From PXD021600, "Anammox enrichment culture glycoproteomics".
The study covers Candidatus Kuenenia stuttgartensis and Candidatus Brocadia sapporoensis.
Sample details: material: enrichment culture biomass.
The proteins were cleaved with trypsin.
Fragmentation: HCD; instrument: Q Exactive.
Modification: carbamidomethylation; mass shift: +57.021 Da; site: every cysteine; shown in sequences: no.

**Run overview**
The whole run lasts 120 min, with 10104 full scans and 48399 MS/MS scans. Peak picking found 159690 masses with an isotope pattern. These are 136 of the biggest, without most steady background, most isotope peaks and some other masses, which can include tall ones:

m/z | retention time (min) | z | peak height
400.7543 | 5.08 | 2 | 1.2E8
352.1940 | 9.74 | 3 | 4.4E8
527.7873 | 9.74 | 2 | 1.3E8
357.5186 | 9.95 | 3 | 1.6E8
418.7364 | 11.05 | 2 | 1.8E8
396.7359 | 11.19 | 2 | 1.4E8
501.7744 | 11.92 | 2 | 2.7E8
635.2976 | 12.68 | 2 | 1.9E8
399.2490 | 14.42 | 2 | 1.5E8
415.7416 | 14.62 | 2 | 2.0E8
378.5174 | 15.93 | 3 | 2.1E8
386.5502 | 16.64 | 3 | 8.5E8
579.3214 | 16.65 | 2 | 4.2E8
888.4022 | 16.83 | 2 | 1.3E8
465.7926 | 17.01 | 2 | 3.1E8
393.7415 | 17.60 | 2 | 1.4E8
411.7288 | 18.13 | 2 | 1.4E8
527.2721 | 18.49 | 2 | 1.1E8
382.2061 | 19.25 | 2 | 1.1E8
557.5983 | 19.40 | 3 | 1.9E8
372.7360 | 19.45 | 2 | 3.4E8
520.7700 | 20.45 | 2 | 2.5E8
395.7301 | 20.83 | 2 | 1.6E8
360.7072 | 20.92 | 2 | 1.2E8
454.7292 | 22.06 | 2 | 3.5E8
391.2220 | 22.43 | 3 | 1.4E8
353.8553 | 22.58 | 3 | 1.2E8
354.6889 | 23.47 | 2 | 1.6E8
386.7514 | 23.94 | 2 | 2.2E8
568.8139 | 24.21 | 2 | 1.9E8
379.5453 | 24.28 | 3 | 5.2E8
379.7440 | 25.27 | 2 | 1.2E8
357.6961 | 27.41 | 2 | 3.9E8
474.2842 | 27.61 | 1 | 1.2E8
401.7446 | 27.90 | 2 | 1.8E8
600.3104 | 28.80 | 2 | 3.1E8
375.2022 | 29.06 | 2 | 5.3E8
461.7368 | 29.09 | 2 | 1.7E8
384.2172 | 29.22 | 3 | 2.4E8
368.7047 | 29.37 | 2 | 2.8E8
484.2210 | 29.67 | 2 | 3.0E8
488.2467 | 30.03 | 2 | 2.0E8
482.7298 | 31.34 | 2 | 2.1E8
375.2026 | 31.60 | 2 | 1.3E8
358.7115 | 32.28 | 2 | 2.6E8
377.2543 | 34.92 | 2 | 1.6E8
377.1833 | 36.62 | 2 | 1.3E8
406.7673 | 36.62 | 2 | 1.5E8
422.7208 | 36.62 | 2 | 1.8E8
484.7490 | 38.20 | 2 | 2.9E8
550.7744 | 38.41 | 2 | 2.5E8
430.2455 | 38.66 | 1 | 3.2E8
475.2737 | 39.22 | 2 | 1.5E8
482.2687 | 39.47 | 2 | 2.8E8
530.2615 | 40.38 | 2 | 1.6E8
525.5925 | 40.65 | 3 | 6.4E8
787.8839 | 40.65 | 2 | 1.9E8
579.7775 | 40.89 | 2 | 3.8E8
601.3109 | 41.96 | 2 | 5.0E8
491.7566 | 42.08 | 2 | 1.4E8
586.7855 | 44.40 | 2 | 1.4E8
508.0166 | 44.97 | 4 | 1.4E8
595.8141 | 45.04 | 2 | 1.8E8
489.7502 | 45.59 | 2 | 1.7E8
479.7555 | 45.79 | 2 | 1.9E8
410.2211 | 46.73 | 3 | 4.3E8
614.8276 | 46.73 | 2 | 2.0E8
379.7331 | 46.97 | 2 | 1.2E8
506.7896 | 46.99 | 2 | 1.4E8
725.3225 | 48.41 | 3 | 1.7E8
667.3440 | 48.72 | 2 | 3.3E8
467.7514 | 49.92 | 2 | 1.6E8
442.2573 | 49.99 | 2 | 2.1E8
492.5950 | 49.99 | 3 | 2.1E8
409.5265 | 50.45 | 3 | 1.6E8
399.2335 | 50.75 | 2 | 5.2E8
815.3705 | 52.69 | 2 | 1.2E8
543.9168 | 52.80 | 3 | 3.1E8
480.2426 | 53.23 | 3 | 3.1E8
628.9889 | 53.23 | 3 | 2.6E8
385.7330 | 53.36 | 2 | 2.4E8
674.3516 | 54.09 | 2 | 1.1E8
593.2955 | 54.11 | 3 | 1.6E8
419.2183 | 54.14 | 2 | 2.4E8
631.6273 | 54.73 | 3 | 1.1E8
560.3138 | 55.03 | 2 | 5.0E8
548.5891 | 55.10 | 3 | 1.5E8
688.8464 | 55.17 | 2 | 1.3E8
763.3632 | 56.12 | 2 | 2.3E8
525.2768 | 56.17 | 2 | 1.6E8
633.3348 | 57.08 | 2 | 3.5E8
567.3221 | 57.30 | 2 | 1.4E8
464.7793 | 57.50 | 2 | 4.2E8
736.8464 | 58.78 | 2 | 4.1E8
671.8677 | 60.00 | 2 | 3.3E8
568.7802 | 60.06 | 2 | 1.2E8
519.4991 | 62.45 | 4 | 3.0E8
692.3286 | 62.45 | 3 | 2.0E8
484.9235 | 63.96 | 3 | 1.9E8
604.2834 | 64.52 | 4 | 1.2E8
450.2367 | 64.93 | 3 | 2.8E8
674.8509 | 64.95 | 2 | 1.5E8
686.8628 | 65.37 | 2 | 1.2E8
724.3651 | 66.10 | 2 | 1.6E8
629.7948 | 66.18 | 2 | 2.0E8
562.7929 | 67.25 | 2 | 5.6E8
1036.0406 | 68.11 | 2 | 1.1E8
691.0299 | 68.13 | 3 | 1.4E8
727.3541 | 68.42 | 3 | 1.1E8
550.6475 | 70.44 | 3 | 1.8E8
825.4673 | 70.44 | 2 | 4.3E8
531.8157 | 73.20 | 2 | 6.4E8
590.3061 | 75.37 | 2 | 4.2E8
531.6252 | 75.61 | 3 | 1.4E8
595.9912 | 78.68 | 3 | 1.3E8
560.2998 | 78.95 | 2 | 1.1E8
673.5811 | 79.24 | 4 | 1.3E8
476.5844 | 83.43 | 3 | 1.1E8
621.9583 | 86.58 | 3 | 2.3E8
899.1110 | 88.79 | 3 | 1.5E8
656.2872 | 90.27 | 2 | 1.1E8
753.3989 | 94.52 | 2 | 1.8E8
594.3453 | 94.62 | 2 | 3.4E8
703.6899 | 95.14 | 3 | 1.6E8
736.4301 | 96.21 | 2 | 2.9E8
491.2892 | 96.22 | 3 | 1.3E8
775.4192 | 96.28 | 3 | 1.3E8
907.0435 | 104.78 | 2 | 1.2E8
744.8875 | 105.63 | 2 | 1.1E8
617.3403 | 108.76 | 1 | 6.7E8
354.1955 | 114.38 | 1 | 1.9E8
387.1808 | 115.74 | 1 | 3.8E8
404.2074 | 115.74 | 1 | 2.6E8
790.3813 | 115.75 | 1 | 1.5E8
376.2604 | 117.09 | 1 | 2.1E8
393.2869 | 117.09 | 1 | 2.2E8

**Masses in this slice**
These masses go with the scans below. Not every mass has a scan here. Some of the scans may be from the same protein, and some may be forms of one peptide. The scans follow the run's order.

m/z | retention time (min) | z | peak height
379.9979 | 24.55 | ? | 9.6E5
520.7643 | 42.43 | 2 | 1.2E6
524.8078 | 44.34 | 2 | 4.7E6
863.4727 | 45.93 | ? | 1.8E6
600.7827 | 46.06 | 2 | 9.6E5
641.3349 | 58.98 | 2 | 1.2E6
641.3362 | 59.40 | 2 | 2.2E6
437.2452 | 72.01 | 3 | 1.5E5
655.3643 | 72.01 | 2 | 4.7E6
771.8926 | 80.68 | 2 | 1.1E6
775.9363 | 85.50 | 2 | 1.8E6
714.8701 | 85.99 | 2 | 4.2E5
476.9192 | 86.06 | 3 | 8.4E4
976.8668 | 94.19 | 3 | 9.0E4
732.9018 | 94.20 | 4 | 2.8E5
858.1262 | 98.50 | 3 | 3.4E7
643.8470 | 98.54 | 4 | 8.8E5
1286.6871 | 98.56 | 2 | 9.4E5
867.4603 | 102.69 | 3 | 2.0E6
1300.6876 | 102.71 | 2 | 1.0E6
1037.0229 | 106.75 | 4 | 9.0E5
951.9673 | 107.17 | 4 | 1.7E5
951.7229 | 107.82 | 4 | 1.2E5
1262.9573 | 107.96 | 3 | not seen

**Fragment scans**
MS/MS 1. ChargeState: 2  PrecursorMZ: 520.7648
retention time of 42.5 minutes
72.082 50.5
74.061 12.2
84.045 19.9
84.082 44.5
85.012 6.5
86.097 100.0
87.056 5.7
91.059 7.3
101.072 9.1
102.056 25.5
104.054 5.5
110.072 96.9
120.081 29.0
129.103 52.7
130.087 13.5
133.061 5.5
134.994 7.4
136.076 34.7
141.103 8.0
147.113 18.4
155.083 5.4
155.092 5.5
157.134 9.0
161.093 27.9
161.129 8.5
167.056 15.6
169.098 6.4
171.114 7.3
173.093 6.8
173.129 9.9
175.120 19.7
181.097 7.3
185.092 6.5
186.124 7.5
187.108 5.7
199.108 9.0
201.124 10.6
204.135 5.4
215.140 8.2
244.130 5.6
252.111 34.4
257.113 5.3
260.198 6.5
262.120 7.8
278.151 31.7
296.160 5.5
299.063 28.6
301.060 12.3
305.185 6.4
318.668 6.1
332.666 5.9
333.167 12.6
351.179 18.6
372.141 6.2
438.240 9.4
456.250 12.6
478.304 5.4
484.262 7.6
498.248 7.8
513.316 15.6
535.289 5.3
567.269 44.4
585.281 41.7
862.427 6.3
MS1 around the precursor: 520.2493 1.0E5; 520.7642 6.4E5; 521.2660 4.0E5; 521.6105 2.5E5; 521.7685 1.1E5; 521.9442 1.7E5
Interpretation: HNVFSPPTAA
Estimated probability: 0.99
Peak labels: y2 = 161.093, y5 = 456.250, b2 = 252.111, b3 = 351.179, b4 = 498.248, b5 = 585.281, y3-H2O = 244.130, y5-H2O = 438.240, b3-H2O = 333.167, b5-H2O = 567.269, b6-H2O++ = 332.666, b8-H2O = 862.427, int PPT-H2O = 278.151, int PPT = 296.160, imm V = 72.082, imm T = 74.061, imm N = 87.056, imm H = 110.072, imm F = 120.081

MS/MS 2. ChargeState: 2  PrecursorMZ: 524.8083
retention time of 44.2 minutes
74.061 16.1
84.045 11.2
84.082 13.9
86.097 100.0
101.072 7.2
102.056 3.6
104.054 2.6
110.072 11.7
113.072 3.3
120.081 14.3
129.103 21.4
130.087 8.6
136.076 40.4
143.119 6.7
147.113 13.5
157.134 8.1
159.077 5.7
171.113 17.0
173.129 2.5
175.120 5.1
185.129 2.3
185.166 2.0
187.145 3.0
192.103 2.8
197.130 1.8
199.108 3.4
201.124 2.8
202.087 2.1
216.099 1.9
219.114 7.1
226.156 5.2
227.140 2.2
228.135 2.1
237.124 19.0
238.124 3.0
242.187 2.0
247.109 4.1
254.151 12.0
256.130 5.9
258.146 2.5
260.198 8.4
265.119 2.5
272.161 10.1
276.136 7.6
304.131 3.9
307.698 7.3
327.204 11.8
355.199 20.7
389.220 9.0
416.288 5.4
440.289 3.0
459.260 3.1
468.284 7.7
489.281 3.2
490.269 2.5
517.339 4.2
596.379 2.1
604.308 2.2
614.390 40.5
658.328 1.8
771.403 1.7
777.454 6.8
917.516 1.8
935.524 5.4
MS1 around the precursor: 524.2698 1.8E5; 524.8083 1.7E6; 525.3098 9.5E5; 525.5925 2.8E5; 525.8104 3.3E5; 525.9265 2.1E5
Interpretation: LGTYPTGVIK
Estimated probability: 0.99
Peak labels: y1 = 147.113, y2 = 260.198, y4 = 416.288, y5 = 517.339, y6 = 614.390, y6++ = 307.698, y7 = 777.454, y9 = 935.524, b2 = 171.113, b3 = 272.161, y1-H2O = 129.103, y1-NH3 = 130.087, y2-H2O = 242.187, y6-H2O = 596.379, y9-H2O = 917.516, y9-H2O++ = 459.260, b3-H2O = 254.151, b8-H2O = 771.403, a2 = 143.119, int GT = 159.077, int PT = 199.108, int TY-CO = 237.124, int TY-H2O = 247.109, int PTG = 256.130, int TGV = 258.146, int TY = 265.119, int PTGV = 355.199, int PTGVI = 468.284, imm T = 74.061, imm K-NH3 = 84.082, imm L/I = 86.097, imm Y = 136.076

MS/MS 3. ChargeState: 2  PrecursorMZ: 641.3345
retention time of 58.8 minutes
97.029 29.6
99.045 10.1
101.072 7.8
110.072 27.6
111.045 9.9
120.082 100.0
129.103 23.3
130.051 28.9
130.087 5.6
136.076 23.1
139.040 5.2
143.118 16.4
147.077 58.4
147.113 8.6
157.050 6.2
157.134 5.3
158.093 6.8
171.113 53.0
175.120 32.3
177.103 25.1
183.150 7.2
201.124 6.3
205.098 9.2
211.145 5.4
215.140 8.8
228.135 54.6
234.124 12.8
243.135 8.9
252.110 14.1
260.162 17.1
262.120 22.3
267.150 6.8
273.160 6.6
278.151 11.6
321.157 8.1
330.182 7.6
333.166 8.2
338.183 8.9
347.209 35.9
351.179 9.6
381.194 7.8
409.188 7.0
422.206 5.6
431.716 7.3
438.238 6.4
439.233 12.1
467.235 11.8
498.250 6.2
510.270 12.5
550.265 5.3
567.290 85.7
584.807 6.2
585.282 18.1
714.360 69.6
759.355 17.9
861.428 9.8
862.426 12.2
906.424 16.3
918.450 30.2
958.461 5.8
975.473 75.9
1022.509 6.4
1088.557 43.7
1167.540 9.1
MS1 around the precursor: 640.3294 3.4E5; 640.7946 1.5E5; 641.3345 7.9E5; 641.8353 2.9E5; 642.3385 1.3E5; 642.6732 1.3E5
Compared with scan 1, this peptide measures about 241.14 Da heavier. Shared peaks include scan 1's b2, b3, b4 and b5.
Interpretation: HNVFSPPTAALQ
Estimated probability: 0.99
Peak labels: y1 = 147.077, y2 = 260.162, b2 = 252.110, b3 = 351.179, b4 = 498.250, b5 = 585.282, b10 = 1022.509, y1-NH3 = 130.051, y2-NH3 = 243.135, b3-H2O = 333.166, b7-H2O++ = 381.194, b8-H2O = 862.426, b8-H2O++ = 431.716, b9-H2O++ = 467.235, int PPTAA = 438.238, imm Q = 101.072, imm H = 110.072, imm F = 120.082

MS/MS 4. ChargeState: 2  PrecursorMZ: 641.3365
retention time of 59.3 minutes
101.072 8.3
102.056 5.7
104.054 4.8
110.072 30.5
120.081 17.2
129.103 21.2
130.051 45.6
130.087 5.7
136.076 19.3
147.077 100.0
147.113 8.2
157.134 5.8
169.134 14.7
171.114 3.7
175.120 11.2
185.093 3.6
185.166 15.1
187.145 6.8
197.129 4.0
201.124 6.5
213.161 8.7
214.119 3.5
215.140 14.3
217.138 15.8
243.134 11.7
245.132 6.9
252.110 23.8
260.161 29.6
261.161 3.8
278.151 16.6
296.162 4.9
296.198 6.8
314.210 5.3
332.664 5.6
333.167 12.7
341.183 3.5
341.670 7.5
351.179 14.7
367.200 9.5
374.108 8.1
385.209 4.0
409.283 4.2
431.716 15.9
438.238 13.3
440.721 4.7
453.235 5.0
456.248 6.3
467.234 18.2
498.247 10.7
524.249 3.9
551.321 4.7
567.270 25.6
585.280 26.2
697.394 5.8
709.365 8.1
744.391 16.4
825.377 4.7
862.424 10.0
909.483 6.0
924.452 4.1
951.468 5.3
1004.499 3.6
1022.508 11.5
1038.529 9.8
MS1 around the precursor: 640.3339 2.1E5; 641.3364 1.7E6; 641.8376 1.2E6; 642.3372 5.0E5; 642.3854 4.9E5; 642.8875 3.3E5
Same precursor as scan 3 and at about the same time. Shared peaks include scan 3's b2, b3, b4, b5, b10, y1 and y2.
Interpretation: HNVFSPPTAALQ
Estimated probability: 0.99
Peak labels: y1 = 147.077, y2 = 260.161, y7 = 697.394, b2 = 252.110, b3 = 351.179, b4 = 498.247, b5 = 585.280, b6++ = 341.670, b8++ = 440.721, b9 = 951.468, b10 = 1022.508, y1-NH3 = 130.051, y2-NH3 = 243.134, y4-NH3 = 385.209, b3-H2O = 333.167, b5-H2O = 567.270, b6-H2O++ = 332.664, b8-H2O = 862.424, b8-H2O++ = 431.716, b9-H2O++ = 467.234, b10-H2O = 1004.499, int SP = 185.093, int NV = 214.119, int PPT-H2O = 278.151, int PPT = 296.162, int PTAA = 341.183, int PPTA = 367.200, int PPTAA = 438.238, int PPTAAL = 551.321, imm Q = 101.072, imm H = 110.072, imm F = 120.081

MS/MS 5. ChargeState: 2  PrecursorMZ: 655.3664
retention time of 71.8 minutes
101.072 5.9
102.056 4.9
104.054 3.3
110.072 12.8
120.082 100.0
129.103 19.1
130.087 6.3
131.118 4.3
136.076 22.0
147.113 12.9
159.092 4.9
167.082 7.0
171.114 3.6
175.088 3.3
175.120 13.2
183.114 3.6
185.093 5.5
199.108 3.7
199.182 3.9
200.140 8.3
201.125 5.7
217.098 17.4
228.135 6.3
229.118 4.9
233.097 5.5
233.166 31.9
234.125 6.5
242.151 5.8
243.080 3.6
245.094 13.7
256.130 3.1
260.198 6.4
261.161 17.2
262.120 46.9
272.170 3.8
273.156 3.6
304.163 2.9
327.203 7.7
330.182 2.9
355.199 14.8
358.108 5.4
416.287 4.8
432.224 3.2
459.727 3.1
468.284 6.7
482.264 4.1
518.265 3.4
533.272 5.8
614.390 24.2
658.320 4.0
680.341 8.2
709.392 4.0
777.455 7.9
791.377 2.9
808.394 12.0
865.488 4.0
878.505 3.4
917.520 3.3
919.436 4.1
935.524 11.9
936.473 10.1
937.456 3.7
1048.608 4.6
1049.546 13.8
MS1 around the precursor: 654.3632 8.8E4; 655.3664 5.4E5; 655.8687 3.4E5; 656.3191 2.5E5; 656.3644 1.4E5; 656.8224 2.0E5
Against scan 2, this peptide measures about 261.12 Da heavier. Shared peaks include scan 2's y1, y2, y4, y6, y7 and y9. Moved by the same mass: scan 2's b2 to 432.224 (b4 here), b3 to 533.272 (b5 here).
Interpretation: FNLGTYPTGVIK
Estimated probability: 0.99
Peak labels: y1 = 147.113, y2 = 260.198, y4 = 416.287, y6 = 614.390, y7 = 777.455, y8 = 878.505, y9 = 935.524, y10 = 1048.608, b2 = 262.120, b4 = 432.224, b5 = 533.272, y1-H2O = 129.103, y1-NH3 = 130.087, y9-H2O = 917.520, b2-NH3 = 245.094, a2 = 234.125, int LG = 171.114, int PT = 199.108, int NL-CO = 200.140, int NL = 228.135, int PTG = 256.130, int PTGV = 355.199, int PTGVI = 468.284, imm F = 120.082, imm Y = 136.076

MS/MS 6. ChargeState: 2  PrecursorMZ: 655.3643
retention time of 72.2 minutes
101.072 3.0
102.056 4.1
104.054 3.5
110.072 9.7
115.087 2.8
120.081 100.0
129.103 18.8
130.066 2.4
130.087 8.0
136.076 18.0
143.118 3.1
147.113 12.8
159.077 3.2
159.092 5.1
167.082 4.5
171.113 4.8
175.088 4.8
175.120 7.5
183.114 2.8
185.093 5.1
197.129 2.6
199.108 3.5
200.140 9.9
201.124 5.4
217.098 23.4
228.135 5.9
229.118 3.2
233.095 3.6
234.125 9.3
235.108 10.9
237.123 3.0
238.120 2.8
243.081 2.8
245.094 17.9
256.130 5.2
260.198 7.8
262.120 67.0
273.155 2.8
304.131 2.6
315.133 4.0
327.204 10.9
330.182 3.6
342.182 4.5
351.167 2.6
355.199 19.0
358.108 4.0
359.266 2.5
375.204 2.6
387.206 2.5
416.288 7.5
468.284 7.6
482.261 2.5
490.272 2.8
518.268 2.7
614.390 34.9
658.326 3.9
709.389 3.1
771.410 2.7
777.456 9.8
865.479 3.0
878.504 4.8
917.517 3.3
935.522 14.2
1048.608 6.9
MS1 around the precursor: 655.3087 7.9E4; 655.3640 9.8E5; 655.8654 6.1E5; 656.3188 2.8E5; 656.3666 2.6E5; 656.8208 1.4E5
The same precursor as scan 5 and at about the same time. The peaks in common include scan 5's y1, y2, y4, y6, y7, y8, y9 and y10.
Interpretation: FNLGTYPTGVIK
Estimated probability: 0.99
Peak labels: y1 = 147.113, y2 = 260.198, y3 = 359.266, y4 = 416.288, y6 = 614.390, y7 = 777.456, y8 = 878.504, y9 = 935.522, y10 = 1048.608, b2 = 262.120, b3 = 375.204, y1-H2O = 129.103, y1-NH3 = 130.087, y9-H2O = 917.517, b2-NH3 = 245.094, a2 = 234.125, int LG-CO = 143.118, int GT = 159.077, int LG = 171.113, int PT = 199.108, int NL-CO = 200.140, int NL = 228.135, int PTG-H2O = 238.120, int PTG = 256.130, int PTGV = 355.199, int PTGVI = 468.284, imm F = 120.081, imm Y = 136.076

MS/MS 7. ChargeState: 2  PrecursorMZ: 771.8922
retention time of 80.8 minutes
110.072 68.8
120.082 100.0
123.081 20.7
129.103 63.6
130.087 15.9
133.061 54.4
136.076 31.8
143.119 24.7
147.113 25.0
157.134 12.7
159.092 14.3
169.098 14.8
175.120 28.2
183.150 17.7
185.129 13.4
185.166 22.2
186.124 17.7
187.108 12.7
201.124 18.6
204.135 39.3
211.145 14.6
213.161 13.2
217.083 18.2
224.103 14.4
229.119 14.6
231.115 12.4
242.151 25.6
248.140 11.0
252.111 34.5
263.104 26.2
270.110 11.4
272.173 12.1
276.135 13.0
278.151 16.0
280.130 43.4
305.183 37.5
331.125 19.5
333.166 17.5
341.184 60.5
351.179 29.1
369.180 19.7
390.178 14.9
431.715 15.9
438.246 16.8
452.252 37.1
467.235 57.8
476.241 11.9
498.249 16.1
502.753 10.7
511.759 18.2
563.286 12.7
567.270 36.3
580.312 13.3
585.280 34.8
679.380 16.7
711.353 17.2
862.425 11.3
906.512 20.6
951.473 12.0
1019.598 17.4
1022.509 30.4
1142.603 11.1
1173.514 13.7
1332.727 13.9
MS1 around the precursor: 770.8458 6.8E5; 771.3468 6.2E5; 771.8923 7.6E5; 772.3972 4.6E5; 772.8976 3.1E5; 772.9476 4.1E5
Against scan 4, this peptide measures about 261.11 Da heavier. Shared peaks include scan 4's b2, b3, b4, b5, b9 and b10.
Interpretation: HNVFSPPTAALQFN
Estimated probability: 0.99
Peak labels: y1 = 133.061, y2 = 280.130, b2 = 252.111, b3 = 351.179, b4 = 498.249, b5 = 585.280, b9 = 951.473, b9++ = 476.241, b10 = 1022.509, b10++ = 511.759, y2-NH3 = 263.104, y3-H2O = 390.178, b3-H2O = 333.166, b5-H2O = 567.270, b8-H2O = 862.425, b8-H2O++ = 431.715, b9-H2O++ = 467.235, b10-H2O++ = 502.753, int AL-CO = 157.134, int AL = 185.129, int LQ = 242.151, int QF-CO = 248.140, int QF = 276.135, int PTAA = 341.184, imm H = 110.072, imm F = 120.082

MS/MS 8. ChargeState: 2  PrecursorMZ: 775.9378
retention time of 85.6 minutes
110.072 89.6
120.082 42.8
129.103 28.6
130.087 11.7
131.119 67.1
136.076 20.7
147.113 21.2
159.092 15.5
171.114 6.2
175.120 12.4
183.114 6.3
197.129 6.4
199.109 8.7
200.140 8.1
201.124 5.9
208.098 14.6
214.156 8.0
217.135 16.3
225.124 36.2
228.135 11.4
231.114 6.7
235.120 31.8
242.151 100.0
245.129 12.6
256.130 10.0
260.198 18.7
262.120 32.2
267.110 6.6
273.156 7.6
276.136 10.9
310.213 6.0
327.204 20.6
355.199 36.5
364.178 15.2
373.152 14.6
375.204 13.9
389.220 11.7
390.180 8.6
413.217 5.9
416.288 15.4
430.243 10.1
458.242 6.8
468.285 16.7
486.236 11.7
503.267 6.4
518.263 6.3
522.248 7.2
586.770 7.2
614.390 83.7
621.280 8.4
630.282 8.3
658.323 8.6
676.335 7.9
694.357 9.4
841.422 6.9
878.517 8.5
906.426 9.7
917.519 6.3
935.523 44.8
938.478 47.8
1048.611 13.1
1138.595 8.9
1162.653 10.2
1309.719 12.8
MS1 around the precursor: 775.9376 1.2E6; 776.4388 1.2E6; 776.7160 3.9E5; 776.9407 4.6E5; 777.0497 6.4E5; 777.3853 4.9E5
Against scan 5, the neutral mass is about 241.14 Da heavier. The peaks in common include scan 5's y1, y2, y4, y6, y9 and y10. Shifted by that mass: that scan's b2 to 503.267 (b4 here).
Interpretation: LQFNLGTYPTGVIK
Estimated probability: 0.99
Peak labels: y1 = 147.113, y2 = 260.198, y4 = 416.288, y6 = 614.390, y9 = 935.523, y10 = 1048.611, y11 = 1162.653, y12 = 1309.719, b2 = 242.151, b3 = 389.220, b4 = 503.267, y1-H2O = 129.103, y1-NH3 = 130.087, y9-H2O = 917.519, b2-NH3 = 225.124, b4-NH3 = 486.236, a2 = 214.156, int PTG = 256.130, int PTGV = 355.199, int FNL = 375.204, int QFN = 390.180, int PTGVI = 468.285, imm F = 120.082, imm Y = 136.076

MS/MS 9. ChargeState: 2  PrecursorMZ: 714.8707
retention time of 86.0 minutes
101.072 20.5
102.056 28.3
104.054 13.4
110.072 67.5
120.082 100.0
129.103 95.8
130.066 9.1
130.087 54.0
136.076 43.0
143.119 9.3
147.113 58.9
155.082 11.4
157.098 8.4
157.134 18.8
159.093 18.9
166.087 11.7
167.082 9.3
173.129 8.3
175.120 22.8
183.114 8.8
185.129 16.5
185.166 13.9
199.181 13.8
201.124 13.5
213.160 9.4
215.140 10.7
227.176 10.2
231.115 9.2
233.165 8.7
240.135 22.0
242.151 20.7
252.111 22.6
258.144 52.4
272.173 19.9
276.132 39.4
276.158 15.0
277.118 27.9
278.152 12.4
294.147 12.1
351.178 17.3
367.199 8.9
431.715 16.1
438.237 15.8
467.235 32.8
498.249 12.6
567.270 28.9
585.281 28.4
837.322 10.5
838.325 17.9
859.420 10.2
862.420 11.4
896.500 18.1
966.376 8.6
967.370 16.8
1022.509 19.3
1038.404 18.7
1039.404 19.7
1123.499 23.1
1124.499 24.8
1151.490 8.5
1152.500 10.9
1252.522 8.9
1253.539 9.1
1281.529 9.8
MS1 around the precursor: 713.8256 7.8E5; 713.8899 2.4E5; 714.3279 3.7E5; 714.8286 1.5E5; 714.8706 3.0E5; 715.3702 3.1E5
Relative to scan 7, the neutral mass is about 114.04 Da lighter. Recurring here: scan 7's b2, b3, b4, b5 and b10. Moved by the same mass: that scan's y2 to 166.087 (y1 here).
Interpretation: HNVFSPPTAALQF
Estimated probability: 0.99
Peak labels: y1 = 166.087, y2 = 294.147, b2 = 252.111, b3 = 351.178, b4 = 498.249, b5 = 585.281, b10 = 1022.509, y2-NH3 = 277.118, b5-H2O = 567.270, b8-H2O = 862.420, b8-H2O++ = 431.715, b9-H2O++ = 467.235, int PPTA = 367.199, int PPTAA = 438.237, imm Q = 101.072, imm H = 110.072, imm F = 120.082

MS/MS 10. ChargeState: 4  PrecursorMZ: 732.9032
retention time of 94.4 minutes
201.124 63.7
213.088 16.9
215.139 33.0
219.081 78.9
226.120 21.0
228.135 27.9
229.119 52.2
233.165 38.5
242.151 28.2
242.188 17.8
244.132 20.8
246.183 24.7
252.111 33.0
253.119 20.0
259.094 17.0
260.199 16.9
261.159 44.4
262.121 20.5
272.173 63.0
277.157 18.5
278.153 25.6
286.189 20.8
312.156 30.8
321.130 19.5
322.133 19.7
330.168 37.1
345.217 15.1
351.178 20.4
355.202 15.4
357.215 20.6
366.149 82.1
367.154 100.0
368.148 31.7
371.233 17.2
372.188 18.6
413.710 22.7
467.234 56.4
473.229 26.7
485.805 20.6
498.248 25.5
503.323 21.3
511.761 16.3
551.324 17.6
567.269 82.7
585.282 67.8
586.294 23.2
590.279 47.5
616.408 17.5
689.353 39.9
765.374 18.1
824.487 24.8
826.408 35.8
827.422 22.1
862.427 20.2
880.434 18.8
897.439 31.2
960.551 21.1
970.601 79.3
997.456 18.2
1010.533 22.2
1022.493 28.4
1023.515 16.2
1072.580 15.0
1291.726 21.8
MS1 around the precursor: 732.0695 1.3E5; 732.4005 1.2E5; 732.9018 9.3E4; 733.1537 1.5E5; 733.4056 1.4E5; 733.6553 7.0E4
Against scan 7, this peptide measures about 1385.81 Da heavier. Shared peaks include that scan's b2, b3, b4, b5 and b10++.
Interpretation: HNVFSPPTAALQFNLGTYPTGVIKEVK
Estimated probability: 0.90
Peak labels: y2 = 246.183, y4 = 503.323, y5 = 616.408, y9 = 970.601, y9++ = 485.805, y12 = 1291.726, b2 = 252.111, b3 = 351.178, b4 = 498.248, b5 = 585.282, b8 = 880.434, b10++ = 511.761, y3-H2O = 357.215, b5-H2O = 567.269, b8-H2O = 862.427, b9-H2O++ = 467.234, int TAA-H2O = 226.120, int TAA = 244.132, int PTGV = 355.202, int IKE = 371.233, int PPTAAL = 551.324
Looks chimeric with: LDTLNSLKDALLAHVAEENK/3 at m/z 732.07, with b2 = 229.119, y2 = 261.159, b3 = 330.168, y5 = 590.279, y6 = 689.353, y7 = 826.408, y9 = 1010.533

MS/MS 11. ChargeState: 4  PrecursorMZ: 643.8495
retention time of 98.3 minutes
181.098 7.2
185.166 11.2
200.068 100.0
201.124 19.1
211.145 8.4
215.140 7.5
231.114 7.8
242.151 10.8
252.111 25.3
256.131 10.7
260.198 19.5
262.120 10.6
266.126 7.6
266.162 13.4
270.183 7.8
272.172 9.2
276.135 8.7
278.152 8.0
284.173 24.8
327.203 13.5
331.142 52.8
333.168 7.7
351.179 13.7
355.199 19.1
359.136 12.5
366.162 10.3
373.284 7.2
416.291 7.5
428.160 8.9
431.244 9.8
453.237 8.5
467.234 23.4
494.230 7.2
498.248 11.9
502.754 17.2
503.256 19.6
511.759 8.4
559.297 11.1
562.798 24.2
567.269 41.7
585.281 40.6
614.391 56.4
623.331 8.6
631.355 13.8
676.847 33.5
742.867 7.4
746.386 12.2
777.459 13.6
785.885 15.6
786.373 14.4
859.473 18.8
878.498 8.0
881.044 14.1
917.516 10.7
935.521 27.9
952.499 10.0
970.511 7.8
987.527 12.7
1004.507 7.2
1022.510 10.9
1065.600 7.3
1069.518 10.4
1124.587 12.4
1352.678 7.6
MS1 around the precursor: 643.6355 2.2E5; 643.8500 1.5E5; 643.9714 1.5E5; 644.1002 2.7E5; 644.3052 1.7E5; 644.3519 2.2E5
Relative to scan 10, this peptide measures about 356.21 Da lighter. Recurring here: scan 10's b2, b3, b4, b5 and b10++. Shifted by that mass: that scan's y5 to 260.198 (y2 here), y9 to 614.391 (y6 here), y12 to 935.521 (y9 here).
Interpretation: HNVFSPPTAALQFNLGTYPTGVIK
Estimated probability: 0.90
Peak labels: y2 = 260.198, y4 = 416.291, y6 = 614.391, y7 = 777.459, y8 = 878.498, y9 = 935.521, b2 = 252.111, b3 = 351.179, b4 = 498.248, b5 = 585.281, b10 = 1022.510, b10++ = 511.759, y8-NH3++ = 431.244, y9-H2O = 917.516, b3-H2O = 333.168, b5-H2O = 567.269, b9-H2O++ = 467.234, b10-H2O = 1004.507, b10-H2O++ = 502.754, b11-H2O++ = 559.297, b12-H2O++ = 623.331, int PTG = 256.131, int GVI = 270.183, int PTGV = 355.199, b10-H2O++ isotope = 503.256

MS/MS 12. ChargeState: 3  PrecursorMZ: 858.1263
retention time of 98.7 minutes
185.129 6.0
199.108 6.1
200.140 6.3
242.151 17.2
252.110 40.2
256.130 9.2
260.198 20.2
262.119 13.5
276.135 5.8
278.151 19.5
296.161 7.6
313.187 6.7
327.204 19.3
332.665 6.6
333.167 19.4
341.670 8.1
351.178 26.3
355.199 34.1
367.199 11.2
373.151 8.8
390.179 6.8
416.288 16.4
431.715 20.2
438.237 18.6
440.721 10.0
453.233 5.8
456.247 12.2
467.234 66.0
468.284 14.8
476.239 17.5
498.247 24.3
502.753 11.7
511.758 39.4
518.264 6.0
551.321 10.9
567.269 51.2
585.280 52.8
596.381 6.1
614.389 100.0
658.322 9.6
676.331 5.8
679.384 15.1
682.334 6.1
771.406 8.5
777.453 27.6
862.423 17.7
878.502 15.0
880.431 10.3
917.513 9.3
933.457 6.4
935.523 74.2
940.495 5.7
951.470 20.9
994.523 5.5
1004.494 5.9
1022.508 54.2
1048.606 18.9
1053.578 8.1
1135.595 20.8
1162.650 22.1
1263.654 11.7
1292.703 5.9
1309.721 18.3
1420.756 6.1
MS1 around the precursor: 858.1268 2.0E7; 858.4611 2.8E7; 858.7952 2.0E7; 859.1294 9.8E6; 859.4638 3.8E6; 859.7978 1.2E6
Same neutral mass as scan 11, at another charge and at about the same time. Shared peaks include scan 11's b10, b10++, y2, y4, y6, y7, y8 and y9.
Interpretation: HNVFSPPTAALQFNLGTYPTGVIK
Estimated probability: 0.99
Peak labels: y2 = 260.198, y4 = 416.288, y6 = 614.389, y7 = 777.453, y8 = 878.502, y9 = 935.523, y10 = 1048.606, y11 = 1162.650, y12 = 1309.721, b2 = 252.110, b3 = 351.178, b4 = 498.247, b5 = 585.280, b6 = 682.334, b6++ = 341.670, b8 = 880.431, b8++ = 440.721, b9 = 951.470, b9++ = 476.239, b10 = 1022.508, b10++ = 511.758, b11 = 1135.595, b12 = 1263.654, y6-H2O = 596.381, y9-H2O = 917.513, y12-NH3 = 1292.703, y13-NH3 = 1420.756, b3-H2O = 333.167, b5-H2O = 567.269, b6-H2O++ = 332.665, b8-H2O = 862.423, b8-H2O++ = 431.715, b9-H2O = 933.457, b9-H2O++ = 467.234, b10-H2O = 1004.494, b10-H2O++ = 502.753, int AL = 185.129, int PT = 199.108, int LQ = 242.151, int PTG = 256.130, int FN = 262.119, int QF = 276.135, int PPT-H2O = 278.151, int PPT = 296.161, int ALQ = 313.187, int PTGV = 355.199, int PPTA = 367.199, int QFN = 390.179, int PPTAA = 438.237, int PTGVI = 468.284, int PPTAAL = 551.321

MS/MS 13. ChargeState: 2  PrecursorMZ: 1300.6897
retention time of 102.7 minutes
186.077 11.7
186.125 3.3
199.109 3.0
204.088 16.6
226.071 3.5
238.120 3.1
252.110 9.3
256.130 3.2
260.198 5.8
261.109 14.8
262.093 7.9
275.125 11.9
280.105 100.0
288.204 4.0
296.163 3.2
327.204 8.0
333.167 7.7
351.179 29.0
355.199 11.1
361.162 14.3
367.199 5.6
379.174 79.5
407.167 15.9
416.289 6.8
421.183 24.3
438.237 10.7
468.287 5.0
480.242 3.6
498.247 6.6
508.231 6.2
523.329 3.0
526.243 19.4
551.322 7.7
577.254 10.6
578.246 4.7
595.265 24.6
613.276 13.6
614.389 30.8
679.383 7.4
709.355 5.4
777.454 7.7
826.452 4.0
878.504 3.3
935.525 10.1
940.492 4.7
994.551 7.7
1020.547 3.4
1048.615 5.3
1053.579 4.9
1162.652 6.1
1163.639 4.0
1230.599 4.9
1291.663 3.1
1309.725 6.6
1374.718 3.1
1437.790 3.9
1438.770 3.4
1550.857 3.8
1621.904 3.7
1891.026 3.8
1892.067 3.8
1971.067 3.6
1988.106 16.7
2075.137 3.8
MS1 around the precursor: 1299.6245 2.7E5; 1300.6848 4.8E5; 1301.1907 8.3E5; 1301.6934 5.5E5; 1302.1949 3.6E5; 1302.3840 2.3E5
Against scan 11, the neutral mass is about 28.00 Da heavier. The peaks in common include scan 11's y2, y4, y6, y7, y8 and y9. Shifted by that mass: scan 11's b2 to 280.105, b3 to 379.174, b4 to 526.243, b5 to 613.276.
Interpretation: (fo)-HNVFSPPTAALQFNLGTYPTGVIK
Estimated probability: 0.90
Peak labels: y2 = 260.198, y4 = 416.289, y6 = 614.389, y7 = 777.454, y8 = 878.504, y9 = 935.525, y10 = 1048.615, y11 = 1162.652, y12 = 1309.725, y13 = 1437.790, y14 = 1550.857, y15 = 1621.904, y18 = 1891.026, y19 = 1988.106, y19++ = 994.551, y20 = 2075.137, b2 = 280.105, b3 = 379.174, b4 = 526.243, b5 = 613.276, y19-NH3 = 1971.067, b2-H2O = 262.093, b3-H2O = 361.162, b4-H2O = 508.231, b5-H2O = 595.265, a2 = 252.110, a3 = 351.179, a4 = 498.247, int PT = 199.109, int PTG-H2O = 238.120, int PTG = 256.130, int PPT = 296.163, int PTGV = 355.199, int PPTA = 367.199, int PPTAA = 438.237, int PTGVI = 468.287, int PPTAAL = 551.322

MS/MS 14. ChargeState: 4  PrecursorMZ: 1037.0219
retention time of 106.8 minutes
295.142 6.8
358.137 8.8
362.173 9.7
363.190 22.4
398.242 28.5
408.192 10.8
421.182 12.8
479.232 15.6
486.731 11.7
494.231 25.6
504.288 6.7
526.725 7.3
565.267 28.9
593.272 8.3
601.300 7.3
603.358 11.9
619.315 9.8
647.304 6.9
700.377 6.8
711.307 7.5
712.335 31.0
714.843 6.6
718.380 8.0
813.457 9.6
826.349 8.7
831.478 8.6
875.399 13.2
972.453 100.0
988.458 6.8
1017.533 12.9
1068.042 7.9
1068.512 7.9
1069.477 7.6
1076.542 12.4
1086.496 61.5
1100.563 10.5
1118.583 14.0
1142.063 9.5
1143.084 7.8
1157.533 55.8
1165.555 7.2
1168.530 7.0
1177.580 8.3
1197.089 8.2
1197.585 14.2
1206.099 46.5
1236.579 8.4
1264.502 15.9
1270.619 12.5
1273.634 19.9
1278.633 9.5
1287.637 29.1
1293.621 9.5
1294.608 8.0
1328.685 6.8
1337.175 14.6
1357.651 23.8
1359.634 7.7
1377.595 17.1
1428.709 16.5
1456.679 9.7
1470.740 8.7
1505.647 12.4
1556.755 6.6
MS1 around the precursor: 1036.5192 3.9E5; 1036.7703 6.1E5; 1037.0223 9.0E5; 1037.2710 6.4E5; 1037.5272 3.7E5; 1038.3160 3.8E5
Interpretation: EVKFDVLGETPLLCNVHAEMAGYVLSLANPYFAMTDK via the M+2 peak
Estimated probability: 0.99
Peak labels: y3 = 363.190, y4 = 494.231, y5 = 565.267, y6 = 712.335, y7 = 875.399, y8 = 972.453, y8++ = 486.731, y9 = 1086.496, y10 = 1157.533, y11 = 1270.619, y12 = 1357.651, y13 = 1470.740, b4 = 504.288, b5 = 619.315, b6 = 718.380, b9 = 1017.533, b10 = 1118.583, b19++ = 1076.542, b20++ = 1142.063, b21++ = 1177.580, b22++ = 1206.099, b23++ = 1287.637, b24++ = 1337.175, y9-NH3 = 1069.477, b5-H2O = 601.300, b6-H2O = 700.377, b7-H2O = 813.457, b10-H2O = 1100.563, b19-NH3++ = 1068.042, b22-H2O++ = 1197.089, b22-NH3++ = 1197.585, b23-H2O++ = 1278.633, b26-NH3++ = 1428.709, int FDV = 362.173, int PYF = 408.192, int PYFA = 479.232

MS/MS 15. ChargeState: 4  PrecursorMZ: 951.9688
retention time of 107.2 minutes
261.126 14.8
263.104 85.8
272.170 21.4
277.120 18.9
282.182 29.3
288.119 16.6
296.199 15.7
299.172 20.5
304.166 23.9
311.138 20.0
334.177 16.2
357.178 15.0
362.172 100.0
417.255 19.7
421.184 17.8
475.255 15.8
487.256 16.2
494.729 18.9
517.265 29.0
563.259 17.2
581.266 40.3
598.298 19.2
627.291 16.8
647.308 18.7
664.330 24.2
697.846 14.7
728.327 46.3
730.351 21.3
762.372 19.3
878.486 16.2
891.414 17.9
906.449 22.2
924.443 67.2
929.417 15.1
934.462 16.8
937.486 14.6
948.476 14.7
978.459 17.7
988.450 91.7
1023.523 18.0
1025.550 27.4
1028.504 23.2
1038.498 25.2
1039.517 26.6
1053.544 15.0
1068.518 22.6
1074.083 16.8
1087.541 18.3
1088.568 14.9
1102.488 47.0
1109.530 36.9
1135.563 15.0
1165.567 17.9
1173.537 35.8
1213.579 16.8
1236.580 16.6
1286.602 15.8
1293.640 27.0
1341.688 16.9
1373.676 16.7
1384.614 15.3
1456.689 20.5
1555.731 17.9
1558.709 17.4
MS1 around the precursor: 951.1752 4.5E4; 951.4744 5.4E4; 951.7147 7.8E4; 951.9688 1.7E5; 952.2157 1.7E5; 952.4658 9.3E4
Interpretation: FDVLGETPLLCNVHAEMAGYVLSLANPYFAM(ox)TDK via the M+2 peak
Estimated probability: 0.90
Peak labels: y5 = 581.266, y6 = 728.327, y8 = 988.450, y8++ = 494.729, y9 = 1102.488, y10 = 1173.537, y11 = 1286.602, y12 = 1373.676, b2 = 263.104, b3 = 362.172, b4 = 475.255, b7 = 762.372, b20++ = 1109.530, y5-CH4SO = 517.265, y5-H2O = 563.259, y6-CH4SO = 664.330, y9-CH4SO = 1038.498, y22-H2O++ = 1213.579, a3 = 334.177, int GET = 288.119, int LAN = 299.172

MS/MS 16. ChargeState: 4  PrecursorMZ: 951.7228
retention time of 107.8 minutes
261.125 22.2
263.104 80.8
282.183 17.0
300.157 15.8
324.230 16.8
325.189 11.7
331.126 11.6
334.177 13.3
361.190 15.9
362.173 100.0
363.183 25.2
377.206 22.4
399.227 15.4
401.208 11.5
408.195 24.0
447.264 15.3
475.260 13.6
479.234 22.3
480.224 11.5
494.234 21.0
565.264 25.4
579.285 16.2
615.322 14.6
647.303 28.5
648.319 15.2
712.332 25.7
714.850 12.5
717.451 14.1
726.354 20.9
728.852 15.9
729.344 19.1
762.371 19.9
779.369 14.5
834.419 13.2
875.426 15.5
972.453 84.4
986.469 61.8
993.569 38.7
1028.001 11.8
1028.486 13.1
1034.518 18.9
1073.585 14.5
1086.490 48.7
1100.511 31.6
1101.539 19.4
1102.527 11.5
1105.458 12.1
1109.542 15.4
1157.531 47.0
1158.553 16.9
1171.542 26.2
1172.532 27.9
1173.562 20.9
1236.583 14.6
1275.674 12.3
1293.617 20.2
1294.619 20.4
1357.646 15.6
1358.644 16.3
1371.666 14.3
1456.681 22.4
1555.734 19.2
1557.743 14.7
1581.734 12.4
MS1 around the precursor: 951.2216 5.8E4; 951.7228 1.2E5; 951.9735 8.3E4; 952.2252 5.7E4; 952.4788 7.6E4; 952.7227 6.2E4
Interpretation: FDVLGETPLLCNVHAEM(ox)AGYVLSLANPYFAMTDK via the M+1 peak
Estimated probability: 0.75
Alternative assignments: FDVLGETPLLCN(deam)VHAEM(ox)AGYVLSLANPYFAMTDK (prob. 0.05)
Peak labels, assuming the first: y3 = 363.183, y4 = 494.234, y5 = 565.264, y6 = 712.332, y8 = 972.453, y9 = 1086.490, y10 = 1157.531, y12 = 1357.646, b2 = 263.104, b3 = 362.173, b4 = 475.260, b7 = 762.371, b21-NH3++ = 1158.553, a3 = 334.177, a4 = 447.264, int LGE = 300.157, int PLL = 324.230, int VLGE = 399.227, int PYF = 408.195, int PYFA = 479.234, y12 isotope = 1358.644

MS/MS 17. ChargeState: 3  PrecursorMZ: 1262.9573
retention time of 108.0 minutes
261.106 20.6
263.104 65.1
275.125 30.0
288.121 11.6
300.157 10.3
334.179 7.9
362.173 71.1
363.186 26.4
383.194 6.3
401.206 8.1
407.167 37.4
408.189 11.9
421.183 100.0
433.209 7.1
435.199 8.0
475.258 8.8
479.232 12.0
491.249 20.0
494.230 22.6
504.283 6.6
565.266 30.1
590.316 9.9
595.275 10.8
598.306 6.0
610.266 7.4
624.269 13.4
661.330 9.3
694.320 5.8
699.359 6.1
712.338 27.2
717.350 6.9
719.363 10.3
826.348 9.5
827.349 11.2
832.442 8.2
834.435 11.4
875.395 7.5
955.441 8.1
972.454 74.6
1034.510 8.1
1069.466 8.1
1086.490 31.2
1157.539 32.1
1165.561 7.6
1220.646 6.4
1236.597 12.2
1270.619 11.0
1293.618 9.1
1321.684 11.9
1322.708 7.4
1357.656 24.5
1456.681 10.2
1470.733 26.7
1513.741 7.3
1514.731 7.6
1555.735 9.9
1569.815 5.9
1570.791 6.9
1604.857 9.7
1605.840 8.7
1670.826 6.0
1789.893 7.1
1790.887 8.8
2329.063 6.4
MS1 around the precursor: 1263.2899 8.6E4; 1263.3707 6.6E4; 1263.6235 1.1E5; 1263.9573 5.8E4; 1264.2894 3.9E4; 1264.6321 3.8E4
Interpretation: FDVLGETPLLCNVHAEMAGYVLSLANPYFAMTDK
Estimated probability: 0.99
Peak labels: y3 = 363.186, y4 = 494.230, y5 = 565.266, y6 = 712.338, y7 = 875.395, y8 = 972.454, y9 = 1086.490, y10 = 1157.539, y11 = 1270.619, y12 = 1357.656, y13 = 1470.733, y14 = 1569.815, y16 = 1789.893, b2 = 263.104, b3 = 362.173, b4 = 475.258, b6 = 661.330, y6-H2O = 694.320, y8-NH3 = 955.441, y9-NH3 = 1069.466, a3 = 334.179, int GET = 288.121, int LGE = 300.157, int LGET = 401.206, int PYFA = 479.232, int PLLCN = 598.306, y16 isotope = 1790.887

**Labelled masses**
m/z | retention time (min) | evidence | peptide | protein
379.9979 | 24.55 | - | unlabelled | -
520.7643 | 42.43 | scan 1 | HNVFSPPTAA | Rhamnogalacturonan lyase domain-containing protein (Q1PZD9)
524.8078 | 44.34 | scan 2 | LGTYPTGVIK | Rhamnogalacturonan lyase domain-containing protein (Q1PZD9)
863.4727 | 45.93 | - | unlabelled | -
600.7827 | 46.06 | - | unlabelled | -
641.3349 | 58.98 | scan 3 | HNVFSPPTAALQ | Rhamnogalacturonan lyase domain-containing protein (Q1PZD9)
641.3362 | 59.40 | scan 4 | HNVFSPPTAALQ | Rhamnogalacturonan lyase domain-containing protein (Q1PZD9)
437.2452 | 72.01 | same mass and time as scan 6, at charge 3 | FNLGTYPTGVIK | Rhamnogalacturonan lyase domain-containing protein (Q1PZD9)
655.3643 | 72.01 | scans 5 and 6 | FNLGTYPTGVIK | Rhamnogalacturonan lyase domain-containing protein (Q1PZD9)
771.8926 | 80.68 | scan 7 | HNVFSPPTAALQFN | Rhamnogalacturonan lyase domain-containing protein (Q1PZD9)
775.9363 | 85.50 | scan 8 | LQFNLGTYPTGVIK | Rhamnogalacturonan lyase domain-containing protein (Q1PZD9)
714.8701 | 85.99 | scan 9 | HNVFSPPTAALQF | Rhamnogalacturonan lyase domain-containing protein (Q1PZD9)
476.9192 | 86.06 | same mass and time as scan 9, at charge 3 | HNVFSPPTAALQF | Rhamnogalacturonan lyase domain-containing protein (Q1PZD9)
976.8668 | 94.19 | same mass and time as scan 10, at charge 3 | HNVFSPPTAALQFNLGTYPTGVIKEVK | Rhamnogalacturonan lyase domain-containing protein (Q1PZD9)
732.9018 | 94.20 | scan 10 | HNVFSPPTAALQFNLGTYPTGVIKEVK | Rhamnogalacturonan lyase domain-containing protein (Q1PZD9)
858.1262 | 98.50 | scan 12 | HNVFSPPTAALQFNLGTYPTGVIK | Rhamnogalacturonan lyase domain-containing protein (Q1PZD9)
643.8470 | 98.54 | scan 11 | HNVFSPPTAALQFNLGTYPTGVIK | Rhamnogalacturonan lyase domain-containing protein (Q1PZD9)
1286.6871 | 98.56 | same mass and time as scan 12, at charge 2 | HNVFSPPTAALQFNLGTYPTGVIK | Rhamnogalacturonan lyase domain-containing protein (Q1PZD9)
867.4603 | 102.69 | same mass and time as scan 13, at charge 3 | (fo)-HNVFSPPTAALQFNLGTYPTGVIK | Rhamnogalacturonan lyase domain-containing protein (Q1PZD9)
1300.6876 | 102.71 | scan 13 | (fo)-HNVFSPPTAALQFNLGTYPTGVIK | Rhamnogalacturonan lyase domain-containing protein (Q1PZD9)
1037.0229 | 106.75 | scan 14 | EVKFDVLGETPLLCNVHAEMAGYVLSLANPYFAMTDK via the M+2 peak | Rhamnogalacturonan lyase domain-containing protein (Q1PZD9)
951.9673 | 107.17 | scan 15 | FDVLGETPLLCNVHAEMAGYVLSLANPYFAM(ox)TDK via the M+2 peak | Rhamnogalacturonan lyase domain-containing protein (Q1PZD9)
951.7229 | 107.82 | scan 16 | FDVLGETPLLCNVHAEM(ox)AGYVLSLANPYFAMTDK via the M+1 peak (uncertain) | Rhamnogalacturonan lyase domain-containing protein (Q1PZD9)
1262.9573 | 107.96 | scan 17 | FDVLGETPLLCNVHAEMAGYVLSLANPYFAMTDK | Rhamnogalacturonan lyase domain-containing protein (Q1PZD9)

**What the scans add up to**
- Scans 1, 2, 3, 4, 5, 6, 7, 8, 9, 10, 11, 12, 13, 14, 15, 16 and 17: 11 peptides of Rhamnogalacturonan lyase domain-containing protein (kustd1699, Q1PZD9, Kuenenia stuttgartiensis). These scans cover residues 155-215 of its 263 residues.